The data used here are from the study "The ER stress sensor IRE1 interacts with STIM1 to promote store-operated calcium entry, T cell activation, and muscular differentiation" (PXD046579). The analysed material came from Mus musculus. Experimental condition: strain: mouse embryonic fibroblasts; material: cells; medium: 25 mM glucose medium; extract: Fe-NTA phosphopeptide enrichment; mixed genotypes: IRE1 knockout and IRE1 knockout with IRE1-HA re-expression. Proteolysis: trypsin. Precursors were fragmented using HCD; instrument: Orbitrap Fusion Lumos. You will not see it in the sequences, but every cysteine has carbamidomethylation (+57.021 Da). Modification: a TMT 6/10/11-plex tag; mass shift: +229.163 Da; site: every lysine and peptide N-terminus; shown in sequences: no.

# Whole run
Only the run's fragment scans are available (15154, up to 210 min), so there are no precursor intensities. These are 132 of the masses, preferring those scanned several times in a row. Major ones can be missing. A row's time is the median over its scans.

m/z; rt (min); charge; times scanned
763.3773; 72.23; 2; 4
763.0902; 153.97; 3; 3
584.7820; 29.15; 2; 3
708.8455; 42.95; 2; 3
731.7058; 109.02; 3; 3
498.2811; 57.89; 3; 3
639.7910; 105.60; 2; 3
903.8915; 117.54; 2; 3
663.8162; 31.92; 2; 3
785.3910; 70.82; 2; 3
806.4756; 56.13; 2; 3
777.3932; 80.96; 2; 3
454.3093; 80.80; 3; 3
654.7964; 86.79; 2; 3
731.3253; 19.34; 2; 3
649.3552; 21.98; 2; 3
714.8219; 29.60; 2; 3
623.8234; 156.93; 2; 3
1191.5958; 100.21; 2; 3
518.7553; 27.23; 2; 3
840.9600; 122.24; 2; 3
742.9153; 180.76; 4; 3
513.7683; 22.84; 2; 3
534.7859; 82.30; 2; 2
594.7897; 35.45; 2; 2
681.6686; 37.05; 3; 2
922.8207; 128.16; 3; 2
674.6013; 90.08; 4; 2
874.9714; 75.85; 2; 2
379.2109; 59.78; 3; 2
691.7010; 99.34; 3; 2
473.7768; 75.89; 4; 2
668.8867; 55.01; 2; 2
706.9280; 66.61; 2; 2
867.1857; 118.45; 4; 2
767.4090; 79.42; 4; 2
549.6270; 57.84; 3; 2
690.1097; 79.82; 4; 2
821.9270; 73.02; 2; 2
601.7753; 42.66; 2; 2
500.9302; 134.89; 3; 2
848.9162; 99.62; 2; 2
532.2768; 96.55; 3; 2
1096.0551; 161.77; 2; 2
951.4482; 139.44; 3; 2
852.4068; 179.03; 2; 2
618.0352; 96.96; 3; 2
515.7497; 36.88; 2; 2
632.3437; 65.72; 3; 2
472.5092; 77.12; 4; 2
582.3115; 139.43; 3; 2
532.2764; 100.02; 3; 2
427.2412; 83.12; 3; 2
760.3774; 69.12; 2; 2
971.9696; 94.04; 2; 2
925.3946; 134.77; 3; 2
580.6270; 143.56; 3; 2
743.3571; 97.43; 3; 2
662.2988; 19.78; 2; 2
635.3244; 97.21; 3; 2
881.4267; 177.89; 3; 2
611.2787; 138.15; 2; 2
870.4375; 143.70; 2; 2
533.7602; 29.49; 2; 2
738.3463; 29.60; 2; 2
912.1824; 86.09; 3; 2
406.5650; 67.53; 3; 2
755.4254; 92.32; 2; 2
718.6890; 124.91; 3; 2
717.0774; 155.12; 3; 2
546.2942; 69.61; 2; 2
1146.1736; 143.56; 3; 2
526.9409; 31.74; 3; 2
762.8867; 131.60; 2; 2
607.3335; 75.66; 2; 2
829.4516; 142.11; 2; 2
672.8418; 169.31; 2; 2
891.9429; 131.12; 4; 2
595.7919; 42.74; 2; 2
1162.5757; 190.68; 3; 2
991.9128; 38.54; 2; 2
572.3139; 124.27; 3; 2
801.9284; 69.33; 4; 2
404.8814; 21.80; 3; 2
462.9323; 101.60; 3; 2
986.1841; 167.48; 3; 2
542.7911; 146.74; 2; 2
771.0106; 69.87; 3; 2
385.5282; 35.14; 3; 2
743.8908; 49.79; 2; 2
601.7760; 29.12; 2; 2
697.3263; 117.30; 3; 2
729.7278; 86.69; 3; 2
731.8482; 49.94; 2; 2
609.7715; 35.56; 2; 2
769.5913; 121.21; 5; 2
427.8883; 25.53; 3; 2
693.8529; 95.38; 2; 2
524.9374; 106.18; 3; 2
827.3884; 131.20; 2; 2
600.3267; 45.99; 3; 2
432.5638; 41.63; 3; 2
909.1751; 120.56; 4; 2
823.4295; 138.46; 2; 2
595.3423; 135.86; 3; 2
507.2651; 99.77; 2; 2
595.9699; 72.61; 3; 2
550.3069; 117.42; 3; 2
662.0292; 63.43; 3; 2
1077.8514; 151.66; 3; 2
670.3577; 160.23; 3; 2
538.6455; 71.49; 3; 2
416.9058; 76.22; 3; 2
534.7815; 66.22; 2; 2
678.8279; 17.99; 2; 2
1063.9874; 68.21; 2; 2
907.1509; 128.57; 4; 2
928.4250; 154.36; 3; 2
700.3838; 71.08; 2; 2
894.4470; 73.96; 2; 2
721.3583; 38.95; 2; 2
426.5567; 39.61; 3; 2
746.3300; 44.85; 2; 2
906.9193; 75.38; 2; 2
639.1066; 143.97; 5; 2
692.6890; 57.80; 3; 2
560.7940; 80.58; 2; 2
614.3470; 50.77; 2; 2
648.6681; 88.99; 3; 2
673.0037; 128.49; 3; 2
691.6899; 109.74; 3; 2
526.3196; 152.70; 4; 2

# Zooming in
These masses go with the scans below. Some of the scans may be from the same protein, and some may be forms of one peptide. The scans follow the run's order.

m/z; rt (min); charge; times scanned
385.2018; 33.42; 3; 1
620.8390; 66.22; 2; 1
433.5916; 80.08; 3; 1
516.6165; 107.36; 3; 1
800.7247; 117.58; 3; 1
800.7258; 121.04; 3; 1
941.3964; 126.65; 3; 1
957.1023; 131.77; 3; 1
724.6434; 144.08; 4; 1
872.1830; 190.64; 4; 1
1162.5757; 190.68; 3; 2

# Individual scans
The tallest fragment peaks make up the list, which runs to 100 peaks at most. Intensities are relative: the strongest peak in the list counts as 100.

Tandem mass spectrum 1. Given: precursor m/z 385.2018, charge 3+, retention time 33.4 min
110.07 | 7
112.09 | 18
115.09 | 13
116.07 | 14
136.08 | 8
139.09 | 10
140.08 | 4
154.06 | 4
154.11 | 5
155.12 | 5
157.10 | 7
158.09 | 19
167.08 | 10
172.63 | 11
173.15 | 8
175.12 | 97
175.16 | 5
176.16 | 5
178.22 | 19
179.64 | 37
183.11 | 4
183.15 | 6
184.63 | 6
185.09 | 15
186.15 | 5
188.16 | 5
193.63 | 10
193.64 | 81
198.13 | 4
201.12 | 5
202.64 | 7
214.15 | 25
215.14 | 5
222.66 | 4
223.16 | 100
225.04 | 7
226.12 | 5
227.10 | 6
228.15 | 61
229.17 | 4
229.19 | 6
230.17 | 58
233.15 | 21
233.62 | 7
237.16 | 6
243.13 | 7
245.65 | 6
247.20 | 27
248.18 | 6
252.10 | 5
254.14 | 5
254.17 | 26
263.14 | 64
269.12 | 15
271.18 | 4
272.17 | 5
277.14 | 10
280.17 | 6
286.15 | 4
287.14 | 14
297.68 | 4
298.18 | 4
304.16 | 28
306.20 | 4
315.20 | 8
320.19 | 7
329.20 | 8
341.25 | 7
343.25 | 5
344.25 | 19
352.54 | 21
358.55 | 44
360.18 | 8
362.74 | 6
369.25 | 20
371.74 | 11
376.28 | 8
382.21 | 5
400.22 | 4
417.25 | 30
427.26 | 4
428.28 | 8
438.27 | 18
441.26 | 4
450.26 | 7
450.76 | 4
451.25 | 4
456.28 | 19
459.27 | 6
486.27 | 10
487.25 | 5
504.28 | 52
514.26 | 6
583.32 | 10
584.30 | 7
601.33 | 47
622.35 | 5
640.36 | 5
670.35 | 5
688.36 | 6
Ion assignments: 112.09 R-NH3 immonium; 158.09 y1-NH3; 175.12 y1; 193.64 b1++; 228.15 b2-H3PO4++; 230.17 intact tag; 277.14 b2++; 280.17 int. PSL-H2O; 286.15 y2-H2O; 287.14 y2-NH3; 298.18 int. PSL; 304.16 y2; 320.19 b4-H3PO4++; 352.54 precursor-H3PO4+++; 360.18 b4-H2O++; 400.22 y3-NH3; 417.25 y3; 441.26 b6-H3PO4++; 486.27 y4-H2O; 487.25 y4-NH3; 504.28 y4; 583.32 y5-H2O; 584.30 y5-NH3; 601.33 y5; 670.35 y6-H3PO4
Sequences that fit: {"RS(+79.97)PSLER": "98%"}
Source protein: Zinc finger E-box-binding homeobox 2 (Zeb2, Q9R0G7) (or a close relative)

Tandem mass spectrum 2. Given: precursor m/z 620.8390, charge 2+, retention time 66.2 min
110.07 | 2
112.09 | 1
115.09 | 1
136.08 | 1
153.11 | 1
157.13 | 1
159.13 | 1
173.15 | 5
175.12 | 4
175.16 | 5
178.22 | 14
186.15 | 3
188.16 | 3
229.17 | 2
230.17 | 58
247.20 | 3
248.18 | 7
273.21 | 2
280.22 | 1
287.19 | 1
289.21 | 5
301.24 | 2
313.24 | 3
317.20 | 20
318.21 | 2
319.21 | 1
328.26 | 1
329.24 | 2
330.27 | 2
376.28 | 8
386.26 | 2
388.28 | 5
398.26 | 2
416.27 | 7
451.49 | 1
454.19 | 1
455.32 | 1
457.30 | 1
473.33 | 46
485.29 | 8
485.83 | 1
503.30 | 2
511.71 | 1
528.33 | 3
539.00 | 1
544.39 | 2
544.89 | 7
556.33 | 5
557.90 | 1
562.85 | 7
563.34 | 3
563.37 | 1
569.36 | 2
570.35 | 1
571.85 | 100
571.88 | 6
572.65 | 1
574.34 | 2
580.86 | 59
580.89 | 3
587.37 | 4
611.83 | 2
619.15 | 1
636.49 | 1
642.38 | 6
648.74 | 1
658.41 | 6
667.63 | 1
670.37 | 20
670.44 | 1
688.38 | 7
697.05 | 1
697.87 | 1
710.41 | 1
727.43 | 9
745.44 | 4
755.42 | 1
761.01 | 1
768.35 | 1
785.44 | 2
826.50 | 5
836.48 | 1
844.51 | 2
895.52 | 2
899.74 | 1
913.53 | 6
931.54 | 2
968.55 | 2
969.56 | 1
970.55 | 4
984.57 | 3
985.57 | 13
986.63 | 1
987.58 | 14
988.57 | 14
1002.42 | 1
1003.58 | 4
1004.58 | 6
Ion assignments: 230.17 intact tag; 289.21 a1; 317.20 b1; 376.28 y1; 388.28 a2; 398.26 b2-H2O; 416.27 b2; 455.32 y2-H2O; 473.33 y2; 485.29 b3-H3PO4; 556.33 b4-H3PO4; 569.36 y3-H2O; 570.35 y3-NH3; 571.85 precursor-H3PO4++; 587.37 y3; 611.83 precursor-H2O++; 658.41 y4; 670.37 b5-H3PO4; 727.43 y5-H3PO4; 768.35 b5; 826.50 y6-H3PO4
Sequences that fit: {"SVS(+79.97)ANPK": "99%"}
Source protein: Serine/threonine-protein kinase MARK2 (Mark2, Q05512)

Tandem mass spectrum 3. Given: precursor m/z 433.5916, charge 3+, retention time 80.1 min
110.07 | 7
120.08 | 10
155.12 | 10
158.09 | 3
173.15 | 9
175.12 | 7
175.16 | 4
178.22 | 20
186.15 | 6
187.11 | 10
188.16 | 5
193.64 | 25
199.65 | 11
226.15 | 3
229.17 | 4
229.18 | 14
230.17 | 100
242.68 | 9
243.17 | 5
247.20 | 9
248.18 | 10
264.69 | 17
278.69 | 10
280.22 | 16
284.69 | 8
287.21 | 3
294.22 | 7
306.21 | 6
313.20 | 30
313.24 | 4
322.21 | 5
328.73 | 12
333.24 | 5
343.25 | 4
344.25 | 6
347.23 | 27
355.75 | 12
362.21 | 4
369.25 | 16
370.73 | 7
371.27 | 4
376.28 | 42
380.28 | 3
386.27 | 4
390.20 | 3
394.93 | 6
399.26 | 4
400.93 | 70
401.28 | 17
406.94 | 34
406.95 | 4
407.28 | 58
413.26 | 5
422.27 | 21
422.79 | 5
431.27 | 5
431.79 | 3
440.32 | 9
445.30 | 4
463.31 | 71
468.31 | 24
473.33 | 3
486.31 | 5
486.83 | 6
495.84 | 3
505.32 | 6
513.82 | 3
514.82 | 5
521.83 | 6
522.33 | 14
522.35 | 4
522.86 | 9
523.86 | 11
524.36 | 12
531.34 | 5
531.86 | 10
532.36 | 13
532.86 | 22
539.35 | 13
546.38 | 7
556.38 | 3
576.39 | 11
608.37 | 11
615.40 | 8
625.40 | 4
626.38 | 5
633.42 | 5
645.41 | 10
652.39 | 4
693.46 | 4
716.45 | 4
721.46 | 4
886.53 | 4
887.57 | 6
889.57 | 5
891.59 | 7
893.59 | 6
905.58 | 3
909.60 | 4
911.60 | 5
Ion assignments: 193.64 b1++; 230.17 intact tag; 243.17 b2++; 278.69 b3++; 313.20 b4-H3PO4++; 376.28 y1; 386.27 b1; 400.93 precursor-H3PO4+++; 413.26 b6-H3PO4++; 445.30 y2-H2O; 463.31 y2; 468.31 b2-NH3; 539.35 b3-NH3; 556.38 b3; 576.39 y3; 625.40 b4-H3PO4; 645.41 y4-H3PO4; 716.45 y5-H3PO4
Sequences that fit: {"RVAS(+79.97)LSK": "99%"}
Source protein: Centrosomal protein of 131 kDa (Cep131, Q62036)

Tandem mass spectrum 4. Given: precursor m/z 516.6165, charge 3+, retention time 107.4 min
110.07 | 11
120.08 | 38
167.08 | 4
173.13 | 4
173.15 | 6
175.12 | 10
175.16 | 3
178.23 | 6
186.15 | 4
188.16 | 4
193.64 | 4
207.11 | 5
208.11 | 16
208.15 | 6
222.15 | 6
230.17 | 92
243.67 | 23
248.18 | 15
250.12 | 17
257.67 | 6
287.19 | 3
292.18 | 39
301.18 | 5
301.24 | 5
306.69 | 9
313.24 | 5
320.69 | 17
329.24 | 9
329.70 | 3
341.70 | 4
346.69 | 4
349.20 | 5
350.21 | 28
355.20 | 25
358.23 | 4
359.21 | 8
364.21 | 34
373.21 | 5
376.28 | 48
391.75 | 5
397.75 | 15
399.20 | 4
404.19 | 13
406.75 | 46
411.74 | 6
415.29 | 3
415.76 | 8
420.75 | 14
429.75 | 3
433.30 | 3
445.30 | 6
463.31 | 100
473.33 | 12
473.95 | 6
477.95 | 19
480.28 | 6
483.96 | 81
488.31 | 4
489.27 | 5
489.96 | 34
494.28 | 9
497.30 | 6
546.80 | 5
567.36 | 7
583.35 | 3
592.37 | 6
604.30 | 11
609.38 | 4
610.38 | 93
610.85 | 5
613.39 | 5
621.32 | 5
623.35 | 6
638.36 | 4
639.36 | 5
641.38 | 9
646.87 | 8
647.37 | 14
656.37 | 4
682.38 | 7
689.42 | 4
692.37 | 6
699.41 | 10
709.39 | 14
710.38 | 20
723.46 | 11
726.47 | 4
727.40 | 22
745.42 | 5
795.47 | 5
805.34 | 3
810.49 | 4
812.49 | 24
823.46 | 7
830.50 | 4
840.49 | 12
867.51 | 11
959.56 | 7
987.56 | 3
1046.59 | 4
Ion assignments: 120.08 F immonium; 193.64 b1++; 222.15 b2++; 230.17 intact tag; 257.67 b3++; 292.18 b4-H3PO4++; 320.69 b5-H3PO4++; 364.21 b6-H3PO4++; 376.28 y1; 404.19 b6-H2O++; 420.75 b7-H3PO4++; 445.30 y2-H2O; 463.31 y2; 483.96 precursor-H3PO4+++; 494.28 b8-H3PO4++; 497.30 b3-NH3; 583.35 b4-H3PO4; 592.37 y3-H2O; 610.38 y3; 723.46 y4; 727.40 b6-H3PO4; 810.49 y5; 840.49 b7-H3PO4; 867.51 y6; 987.56 b8-H3PO4
Sequences that fit: {"RGAS(+79.97)GSIFSK": "99%"}
Source protein: Serine/threonine-protein kinase MARK2 (Mark2, Q05512)

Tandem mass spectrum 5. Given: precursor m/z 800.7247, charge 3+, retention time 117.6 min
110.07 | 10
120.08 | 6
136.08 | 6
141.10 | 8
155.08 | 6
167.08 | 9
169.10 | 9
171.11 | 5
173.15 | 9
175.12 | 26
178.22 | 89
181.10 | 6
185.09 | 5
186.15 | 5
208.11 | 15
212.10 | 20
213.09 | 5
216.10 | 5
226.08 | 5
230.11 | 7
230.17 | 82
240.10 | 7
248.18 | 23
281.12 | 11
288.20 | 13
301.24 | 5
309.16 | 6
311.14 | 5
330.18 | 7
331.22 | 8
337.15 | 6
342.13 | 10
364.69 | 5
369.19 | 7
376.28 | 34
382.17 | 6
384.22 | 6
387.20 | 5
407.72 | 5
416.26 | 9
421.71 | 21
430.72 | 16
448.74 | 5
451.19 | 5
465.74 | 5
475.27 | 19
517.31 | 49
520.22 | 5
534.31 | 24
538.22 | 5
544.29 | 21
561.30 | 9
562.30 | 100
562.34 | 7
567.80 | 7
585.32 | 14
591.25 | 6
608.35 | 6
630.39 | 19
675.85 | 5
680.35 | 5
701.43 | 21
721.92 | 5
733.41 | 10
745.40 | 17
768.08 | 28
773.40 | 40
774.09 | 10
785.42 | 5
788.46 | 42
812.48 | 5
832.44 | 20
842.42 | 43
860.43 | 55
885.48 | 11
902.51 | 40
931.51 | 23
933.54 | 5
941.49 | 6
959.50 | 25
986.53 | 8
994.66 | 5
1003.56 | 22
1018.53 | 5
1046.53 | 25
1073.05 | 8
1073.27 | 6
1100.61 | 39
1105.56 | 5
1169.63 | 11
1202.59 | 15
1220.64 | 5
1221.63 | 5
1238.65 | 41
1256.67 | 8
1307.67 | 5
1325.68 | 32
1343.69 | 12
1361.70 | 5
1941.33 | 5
Ion assignments: 167.08 int. SP-H2O; 175.12 y1; 185.09 int. SP; 212.10 int. PN; 216.10 int. TN; 230.11 int. TQ; 230.17 intact tag; 288.20 y2; 331.22 b1; 416.26 y3; 475.27 b3; 517.31 y4; 534.31 a4; 544.29 b4-H2O; 562.30 b4; 585.32 y11-H3PO4++; 630.39 y5; 701.43 y6; 745.40 a6; 773.40 b6; 788.46 y7; 832.44 a7; 842.42 b7-H2O; 860.43 b7; 885.48 y8-NH3; 902.51 y8; 931.51 a8; 941.49 b8-H2O; 959.50 b8; 986.53 y9-NH3; 1003.56 y9; 1018.53 a9; 1046.53 b9; 1100.61 y10; 1169.63 y11-H3PO4; 1202.59 b11-H3PO4; 1256.67 y12-H3PO4; 1343.69 y13-H3PO4
Sequences that fit: {"TGSSPNSVSSS(+79.97)PTNSAITQLR": "95%"}
Source protein: Zinc finger E-box-binding homeobox 2 (Zeb2, Q9R0G7)

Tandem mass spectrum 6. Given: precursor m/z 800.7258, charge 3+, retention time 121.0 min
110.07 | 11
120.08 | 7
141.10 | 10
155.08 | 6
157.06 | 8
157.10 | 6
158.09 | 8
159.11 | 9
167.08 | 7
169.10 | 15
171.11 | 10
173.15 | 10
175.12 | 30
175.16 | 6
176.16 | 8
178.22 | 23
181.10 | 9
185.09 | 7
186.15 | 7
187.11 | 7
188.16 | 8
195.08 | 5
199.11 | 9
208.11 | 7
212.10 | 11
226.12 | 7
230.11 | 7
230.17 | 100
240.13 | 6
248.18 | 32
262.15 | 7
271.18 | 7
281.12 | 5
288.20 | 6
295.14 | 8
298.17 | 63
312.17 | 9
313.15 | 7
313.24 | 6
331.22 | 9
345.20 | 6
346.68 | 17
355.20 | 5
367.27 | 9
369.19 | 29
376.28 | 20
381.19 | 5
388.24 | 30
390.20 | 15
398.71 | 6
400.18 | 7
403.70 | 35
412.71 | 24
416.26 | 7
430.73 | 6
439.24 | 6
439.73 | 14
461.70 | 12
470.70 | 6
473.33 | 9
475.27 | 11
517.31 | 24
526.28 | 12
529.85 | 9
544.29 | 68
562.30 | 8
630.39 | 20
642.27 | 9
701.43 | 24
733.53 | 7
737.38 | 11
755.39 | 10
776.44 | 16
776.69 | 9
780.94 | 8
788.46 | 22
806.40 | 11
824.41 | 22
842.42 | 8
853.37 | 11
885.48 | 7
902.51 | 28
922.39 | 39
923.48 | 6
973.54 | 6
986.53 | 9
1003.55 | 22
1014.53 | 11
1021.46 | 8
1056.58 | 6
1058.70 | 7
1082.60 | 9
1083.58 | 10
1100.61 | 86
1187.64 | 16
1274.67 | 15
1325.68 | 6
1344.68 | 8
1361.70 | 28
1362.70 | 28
Same precursor as scan 5, but 3 min later. A modification may sit on another residue here, which would move the fragments between the two sites. Recurring here: scan 5's y3, y4, y5, y6, y7, y8, y9 and y10.
Ion assignments: 157.10 int. SP-CO; 158.09 y1-NH3; 159.11 int. SV-CO; 167.08 int. SP-H2O; 169.10 int. SV-H2O; 171.11 int. PT-CO; 175.12 y1; 181.10 int. PT-H2O; 185.09 int. SP; 187.11 int. SV; 199.11 int. PT; 212.10 int. PN; 230.11 int. TQ; 230.17 intact tag; 271.18 y2-NH3; 288.20 y2; 295.14 int. PTN-H2O; 313.15 int. PTN; 331.22 b1; 388.24 b2; 400.18 int. SPTN; 416.26 y3; 475.27 b3; 517.31 y4; 544.29 b4-H3PO4; 630.39 y5; 642.27 b4; 701.43 y6; 755.39 b6-H3PO4; 788.46 y7; 842.42 b7-H3PO4; 853.37 b6; 885.48 y8-NH3; 902.51 y8; 922.39 b7-H2O; 986.53 y9-NH3; 1003.55 y9; 1021.46 b8-H2O; 1082.60 y10-H2O; 1083.58 y10-NH3; 1100.61 y10; 1187.64 y11; 1274.67 y12; 1344.68 y13-NH3; 1361.70 y13; 1362.70 y13 isotope
Sequences that fit: {"TGSS(+79.97)PNSVSSSPTNSAITQLR": "95%"}
Source protein: Zinc finger E-box-binding homeobox 2 (Zeb2, Q9R0G7)

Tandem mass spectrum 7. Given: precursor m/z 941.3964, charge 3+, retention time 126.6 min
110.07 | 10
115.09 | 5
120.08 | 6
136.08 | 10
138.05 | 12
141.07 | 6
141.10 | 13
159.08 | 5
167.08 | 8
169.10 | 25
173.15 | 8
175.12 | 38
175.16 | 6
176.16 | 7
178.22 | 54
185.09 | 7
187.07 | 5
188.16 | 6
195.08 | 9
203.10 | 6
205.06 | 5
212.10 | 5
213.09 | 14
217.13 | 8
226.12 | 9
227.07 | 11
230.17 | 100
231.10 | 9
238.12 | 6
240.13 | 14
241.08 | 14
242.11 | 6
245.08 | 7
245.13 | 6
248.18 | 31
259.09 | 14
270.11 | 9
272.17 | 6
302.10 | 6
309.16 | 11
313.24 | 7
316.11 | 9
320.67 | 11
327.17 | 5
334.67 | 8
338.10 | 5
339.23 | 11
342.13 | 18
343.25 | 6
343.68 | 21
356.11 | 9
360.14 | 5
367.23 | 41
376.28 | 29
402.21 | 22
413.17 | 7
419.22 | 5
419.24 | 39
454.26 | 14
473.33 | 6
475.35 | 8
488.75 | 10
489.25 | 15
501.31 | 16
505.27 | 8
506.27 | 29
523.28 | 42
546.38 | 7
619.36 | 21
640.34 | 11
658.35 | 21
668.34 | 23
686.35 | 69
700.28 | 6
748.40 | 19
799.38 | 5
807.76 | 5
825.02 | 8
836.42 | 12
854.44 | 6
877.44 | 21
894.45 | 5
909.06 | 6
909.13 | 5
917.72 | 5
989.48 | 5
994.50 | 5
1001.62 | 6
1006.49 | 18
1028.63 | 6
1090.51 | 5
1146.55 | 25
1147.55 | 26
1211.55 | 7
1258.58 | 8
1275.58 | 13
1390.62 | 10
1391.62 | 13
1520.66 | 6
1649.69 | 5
Ion assignments: 110.07 H immonium; 120.08 F immonium; 136.08 Y immonium; 175.12 y1; 226.12 int. PAG; 230.17 intact tag; 245.13 y4-NH3++; 302.10 int. DEG; 327.17 int. PAGT; 339.23 a1; 342.13 int. TEE-H2O; 343.68 b4-H3PO4++; 360.14 int. TEE; 367.23 b1; 402.21 y3-NH3; 419.24 y3; 454.26 b2; 489.25 y4-NH3; 506.27 y4; 523.28 b3-H3PO4; 619.36 y5; 686.35 b4-H3PO4; 748.40 y6; 854.44 b6-H3PO4; 877.44 y7; 1006.49 y8; 1146.55 y10-CH4SO; 1147.55 y10-CH4SO isotope; 1275.58 y11-CH4SO; 1390.62 y12-CH4SO; 1391.62 y12-CH4SO isotope
Sequences that fit: {"HSS(+79.97)YPAGTEEDEGM(+15.99)EEELSPFR": "95%"}
Source protein: Bcl2-associated agonist of cell death (Bad, Q61337)

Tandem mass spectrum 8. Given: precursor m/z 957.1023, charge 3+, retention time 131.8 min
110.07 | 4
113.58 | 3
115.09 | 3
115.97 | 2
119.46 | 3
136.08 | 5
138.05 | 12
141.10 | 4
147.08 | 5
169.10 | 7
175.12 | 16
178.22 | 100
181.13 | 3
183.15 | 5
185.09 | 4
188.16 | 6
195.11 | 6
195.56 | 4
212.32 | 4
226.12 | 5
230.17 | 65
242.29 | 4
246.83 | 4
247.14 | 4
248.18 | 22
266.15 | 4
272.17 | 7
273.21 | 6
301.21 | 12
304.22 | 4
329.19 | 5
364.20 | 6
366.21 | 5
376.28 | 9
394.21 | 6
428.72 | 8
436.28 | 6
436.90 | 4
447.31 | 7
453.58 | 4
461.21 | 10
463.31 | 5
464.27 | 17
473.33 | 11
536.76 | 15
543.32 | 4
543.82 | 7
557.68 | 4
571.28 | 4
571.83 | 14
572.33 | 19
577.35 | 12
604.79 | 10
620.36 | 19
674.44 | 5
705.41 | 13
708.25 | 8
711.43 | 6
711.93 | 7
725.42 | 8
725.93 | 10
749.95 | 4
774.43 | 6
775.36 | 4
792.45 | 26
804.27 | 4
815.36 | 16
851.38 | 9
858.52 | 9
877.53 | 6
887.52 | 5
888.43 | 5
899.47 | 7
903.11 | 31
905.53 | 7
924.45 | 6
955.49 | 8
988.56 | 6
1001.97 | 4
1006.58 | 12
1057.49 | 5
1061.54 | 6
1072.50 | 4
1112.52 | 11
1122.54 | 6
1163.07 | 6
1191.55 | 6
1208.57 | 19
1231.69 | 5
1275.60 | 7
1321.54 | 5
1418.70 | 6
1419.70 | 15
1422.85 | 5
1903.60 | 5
Ion assignments: 136.08 Y immonium; 175.12 y1; 230.17 intact tag; 272.17 y2; 273.21 a1; 301.21 b1; 436.28 a2; 464.27 b2; 571.28 y5-CH4SO; 577.35 b3; 705.41 b4; 774.43 b5-H2O; 792.45 b5; 877.53 a6; 887.52 b6-H2O; 905.53 b6; 924.45 precursor-H3PO4+++; 988.56 b7-H2O; 1006.58 b7; 1072.50 y9-CH4SO; 1231.69 b9; 1321.54 y11-NH3
Sequences that fit: {"AYLQSITPQGY(+79.97)SDSEERESM(+15.99)PR": "35%", "AYLQSITPQGYSDSEERES(+79.97)M(+15.99)PR": "20%", "AYLQSITPQGYS(+79.97)DSEERESM(+15.99)PR": "15%", "AYLQSITPQGYSDS(+79.97)EERESM(+15.99)PR": "10%"}
The doubt is over which residue is modified.
Source protein: Zinc finger E-box-binding homeobox 2 (Zeb2, Q9R0G7)

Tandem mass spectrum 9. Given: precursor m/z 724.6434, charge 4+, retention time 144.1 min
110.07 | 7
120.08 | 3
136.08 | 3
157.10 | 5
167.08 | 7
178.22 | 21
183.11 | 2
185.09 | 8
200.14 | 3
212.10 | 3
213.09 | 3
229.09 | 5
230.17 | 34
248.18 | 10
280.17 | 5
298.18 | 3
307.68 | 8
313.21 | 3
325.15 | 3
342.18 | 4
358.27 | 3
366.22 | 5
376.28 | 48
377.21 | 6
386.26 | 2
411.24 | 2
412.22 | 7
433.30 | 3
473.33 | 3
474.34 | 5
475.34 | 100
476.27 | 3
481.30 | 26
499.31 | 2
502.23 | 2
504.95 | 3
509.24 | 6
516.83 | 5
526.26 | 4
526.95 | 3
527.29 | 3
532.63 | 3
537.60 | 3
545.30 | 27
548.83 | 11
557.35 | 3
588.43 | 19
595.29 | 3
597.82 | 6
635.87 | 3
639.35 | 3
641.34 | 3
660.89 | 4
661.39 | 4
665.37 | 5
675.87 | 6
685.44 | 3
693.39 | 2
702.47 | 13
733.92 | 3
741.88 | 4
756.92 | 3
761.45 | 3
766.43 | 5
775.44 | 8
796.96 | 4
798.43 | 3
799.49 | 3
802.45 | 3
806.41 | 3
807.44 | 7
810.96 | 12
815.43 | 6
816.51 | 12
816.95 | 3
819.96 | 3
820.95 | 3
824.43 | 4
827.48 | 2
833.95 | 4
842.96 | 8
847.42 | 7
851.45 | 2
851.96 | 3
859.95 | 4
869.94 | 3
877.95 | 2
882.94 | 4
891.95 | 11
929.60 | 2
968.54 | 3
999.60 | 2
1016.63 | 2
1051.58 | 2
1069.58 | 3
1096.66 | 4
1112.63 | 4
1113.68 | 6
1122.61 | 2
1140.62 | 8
Ion assignments: 157.10 int. PS-CO; 167.08 int. PS-H2O; 185.09 int. PS; 229.09 int. NN; 230.17 intact tag; 280.17 int. PSL-H2O; 298.18 int. PSL; 342.18 int. LNN; 358.27 y1-H2O; 376.28 y1; 377.21 b1; 412.22 int. PSLN; 475.34 y2; 476.27 b2; 526.26 int. PSLNN; 545.30 b3-H3PO4; 548.83 b6-H3PO4++; 557.35 y8++; 588.43 y3; 597.82 b6++; 635.87 b8-H3PO4++; 639.35 int. PSLNNI; 641.34 b7++; 685.44 y4-NH3; 702.47 y4; 741.88 b9++; 756.92 b10-H3PO4++; 799.49 y5-NH3; 807.44 y18+++; 816.51 y5; 842.96 b12-H3PO4++; 847.42 b11-H2O++; 882.94 b12-H2O++; 891.95 b12++; 929.60 y6; 999.60 y7-NH3; 1016.63 y7; 1096.66 b6-H3PO4; 1113.68 y8
Sequences that fit: {"M(+15.99)VS(+79.97)PPKSSNQTAPSLNNIVK": "99%"}
Source protein: Centrosomal protein of 131 kDa (Cep131, Q62036)

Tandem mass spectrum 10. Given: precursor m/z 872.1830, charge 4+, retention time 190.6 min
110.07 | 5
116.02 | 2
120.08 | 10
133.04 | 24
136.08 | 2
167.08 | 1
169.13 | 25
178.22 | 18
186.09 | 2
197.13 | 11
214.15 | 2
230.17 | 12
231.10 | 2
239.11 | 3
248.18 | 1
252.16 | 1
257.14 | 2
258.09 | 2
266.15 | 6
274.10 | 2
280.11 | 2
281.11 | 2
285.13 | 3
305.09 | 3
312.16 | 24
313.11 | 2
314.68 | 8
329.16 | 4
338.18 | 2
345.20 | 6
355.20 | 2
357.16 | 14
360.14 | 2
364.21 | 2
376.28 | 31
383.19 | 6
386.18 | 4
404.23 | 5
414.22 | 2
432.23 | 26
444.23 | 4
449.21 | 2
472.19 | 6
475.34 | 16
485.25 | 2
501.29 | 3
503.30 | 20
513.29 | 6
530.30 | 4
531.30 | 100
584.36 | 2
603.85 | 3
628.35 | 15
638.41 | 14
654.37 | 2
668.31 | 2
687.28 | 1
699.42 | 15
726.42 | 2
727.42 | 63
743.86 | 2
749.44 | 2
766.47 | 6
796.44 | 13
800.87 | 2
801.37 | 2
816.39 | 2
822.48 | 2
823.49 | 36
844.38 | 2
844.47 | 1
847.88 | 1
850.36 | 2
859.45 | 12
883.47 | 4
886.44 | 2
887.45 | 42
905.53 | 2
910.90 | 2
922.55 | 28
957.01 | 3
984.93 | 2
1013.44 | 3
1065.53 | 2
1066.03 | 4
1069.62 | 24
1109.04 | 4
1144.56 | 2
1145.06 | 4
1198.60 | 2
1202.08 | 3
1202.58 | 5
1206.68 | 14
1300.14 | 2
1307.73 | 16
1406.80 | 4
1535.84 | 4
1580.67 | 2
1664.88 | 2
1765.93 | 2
Ion assignments: 110.07 H immonium; 120.08 F immonium; 133.04 C(cam) immonium; 136.08 Y immonium; 169.13 int. VP-CO; 186.09 int. GQ; 197.13 int. VP; 230.17 intact tag; 231.10 int. TE; 239.11 int. TH; 257.14 int. HF-CO; 258.09 int. CP; 274.10 int. DAS; 285.13 int. HF; 305.09 int. SGC; 312.16 int. PVD; 338.18 int. VTH; 345.20 b1; 357.16 int. PVC; 360.14 int. TEE; 376.28 y1; 383.19 int. PVDA; 386.18 int. THF; 404.23 a2; 414.22 b2-H2O; 432.23 b2; 472.19 int. CPVD; 475.34 y2; 485.25 int. VTHF; 503.30 a3; 513.29 b3-H2O; 531.30 b3; 603.85 y8++; 628.35 b4; 638.41 y3; 654.37 y9++; 668.31 int. PVCPVD; 699.42 a5; 727.42 b5; 749.44 y4-NH3; 766.47 y4; 823.49 y5; 859.45 a6; 883.47 y13++; 887.45 b6; 905.53 y6-NH3; 922.55 y6; 957.01 y14++; 1065.53 y16++; 1066.03 y16++ isotope; 1069.62 y7; 1109.04 y17++; 1144.56 y18++; 1145.06 y18++ isotope; 1198.60 b9; 1202.08 y19++; 1202.58 y19++ isotope; 1206.68 y8; 1300.14 y21++; 1307.73 y9; 1406.80 y10; 1535.84 y11; 1664.88 y12; 1765.93 y13
Sequences that fit: {"DSVPVCPVDASGCFTEEVTHFVGQYVK": "99%"}
Source protein: Isoleucine--tRNA ligase, cytoplasmic (Iars1, Q8BU30)

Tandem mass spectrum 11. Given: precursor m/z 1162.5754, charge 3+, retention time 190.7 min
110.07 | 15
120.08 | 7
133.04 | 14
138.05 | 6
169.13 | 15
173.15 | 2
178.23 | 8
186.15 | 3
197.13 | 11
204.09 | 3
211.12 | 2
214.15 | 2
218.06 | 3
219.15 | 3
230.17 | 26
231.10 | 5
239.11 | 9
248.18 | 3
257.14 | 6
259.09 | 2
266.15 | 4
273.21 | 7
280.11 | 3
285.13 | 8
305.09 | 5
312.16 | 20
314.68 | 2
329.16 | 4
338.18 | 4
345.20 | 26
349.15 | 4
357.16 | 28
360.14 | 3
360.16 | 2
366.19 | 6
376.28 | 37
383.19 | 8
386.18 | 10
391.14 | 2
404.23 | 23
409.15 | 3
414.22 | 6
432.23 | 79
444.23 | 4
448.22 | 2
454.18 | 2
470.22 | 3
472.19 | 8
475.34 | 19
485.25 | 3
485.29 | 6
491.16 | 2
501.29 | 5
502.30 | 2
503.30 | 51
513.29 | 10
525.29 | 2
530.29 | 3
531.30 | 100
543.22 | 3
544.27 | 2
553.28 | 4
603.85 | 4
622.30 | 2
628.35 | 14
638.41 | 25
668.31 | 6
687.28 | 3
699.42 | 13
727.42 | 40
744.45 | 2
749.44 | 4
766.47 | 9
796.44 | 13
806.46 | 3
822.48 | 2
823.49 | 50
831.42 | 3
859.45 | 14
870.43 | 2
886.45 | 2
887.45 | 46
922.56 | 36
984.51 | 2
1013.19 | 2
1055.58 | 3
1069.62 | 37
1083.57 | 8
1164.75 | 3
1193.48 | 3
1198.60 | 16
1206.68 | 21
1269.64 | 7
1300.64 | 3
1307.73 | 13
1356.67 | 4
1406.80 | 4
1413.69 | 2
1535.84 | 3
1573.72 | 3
The same neutral mass as scan 10, in a different charge state and at about the same time. Recurring here: scan 10's y5, y6, y7, y8, y8++, y9, y10 and y11.
Ion assignments: 110.07 H immonium; 120.08 F immonium; 133.04 C(cam) immonium; 169.13 int. VP-CO; 197.13 int. VP; 211.12 int. TH-CO; 218.06 int. GC; 230.17 intact tag; 231.10 int. TE; 239.11 int. TH; 257.14 int. HF-CO; 259.09 int. EE; 285.13 int. HF; 305.09 int. SGC; 312.16 int. PVD; 338.18 int. VTH; 345.20 b1; 349.15 int. GQY; 357.16 int. PVC; 360.14 int. TEE; 376.28 y1; 383.19 int. PVDA; 386.18 int. THF; 391.14 int. CFT-H2O; 404.23 a2; 409.15 int. CFT; 414.22 b2-H2O; 432.23 b2; 448.22 int. VGQY; 470.22 int. PVDAS; 472.19 int. CPVD; 475.34 y2; 485.25 int. VTHF; 503.30 a3; 513.29 b3-H2O; 531.30 b3; 553.28 int. PVCPV; 603.85 y8++; 628.35 b4; 638.41 y3; 668.31 int. PVCPVD; 699.42 a5; 727.42 b5; 749.44 y4-NH3; 766.47 y4; 806.46 y5-NH3; 823.49 y5; 859.45 a6; 887.45 b6; 922.56 y6; 984.51 b7; 1055.58 a8; 1069.62 y7; 1083.57 b8; 1198.60 b9; 1206.68 y8; 1269.64 b10; 1307.73 y9; 1356.67 b11; 1406.80 y10; 1413.69 b12; 1535.84 y11; 1573.72 b13
Sequences that fit: {"DSVPVCPVDASGCFTEEVTHFVGQYVK": "99%"}
Source protein: Isoleucine--tRNA ligase, cytoplasmic (Iars1, Q8BU30)

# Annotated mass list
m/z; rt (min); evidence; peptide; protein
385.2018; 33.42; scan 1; RS(+79.97)PSLER; Zeb2 (or a close relative)
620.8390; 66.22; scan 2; SVS(+79.97)ANPK; Mark2
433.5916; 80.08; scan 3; RVAS(+79.97)LSK; Cep131
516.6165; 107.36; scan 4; RGAS(+79.97)GSIFSK; Mark2
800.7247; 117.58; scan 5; TGSSPNSVSSS(+79.97)PTNSAITQLR; Zeb2
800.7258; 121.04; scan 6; TGSS(+79.97)PNSVSSSPTNSAITQLR; Zeb2
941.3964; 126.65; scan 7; HSS(+79.97)YPAGTEEDEGM(+15.99)EEELSPFR; Bad
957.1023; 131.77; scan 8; AYLQSITPQGY(+79.97)SDSEERESM(+15.99)PR (site uncertain); Zeb2
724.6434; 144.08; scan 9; M(+15.99)VS(+79.97)PPKSSNQTAPSLNNIVK; Cep131
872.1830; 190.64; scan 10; DSVPVCPVDASGCFTEEVTHFVGQYVK; Iars1
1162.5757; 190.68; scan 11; DSVPVCPVDASGCFTEEVTHFVGQYVK; Iars1

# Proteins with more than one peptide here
- Scans 1, 5, 6 and 8: 3 peptides of Zinc finger E-box-binding homeobox 2 (Zeb2, Q9R0G7). These scans cover residues 350-370, 704-710 and 1111-1132 of its 1215 residues. 1 of the peptides could also come from a close relative.
- Scans 2 and 4: 2 peptides of Serine/threonine-protein kinase MARK2 (Mark2, Q05512). These scans cover residues 398-404 and 625-634 of its 776 residues.
- Scans 3 and 9: 2 peptides of Centrosomal protein of 131 kDa (Cep131, Q62036). These scans cover residues 111-117 and 193-212 of its 1060 residues.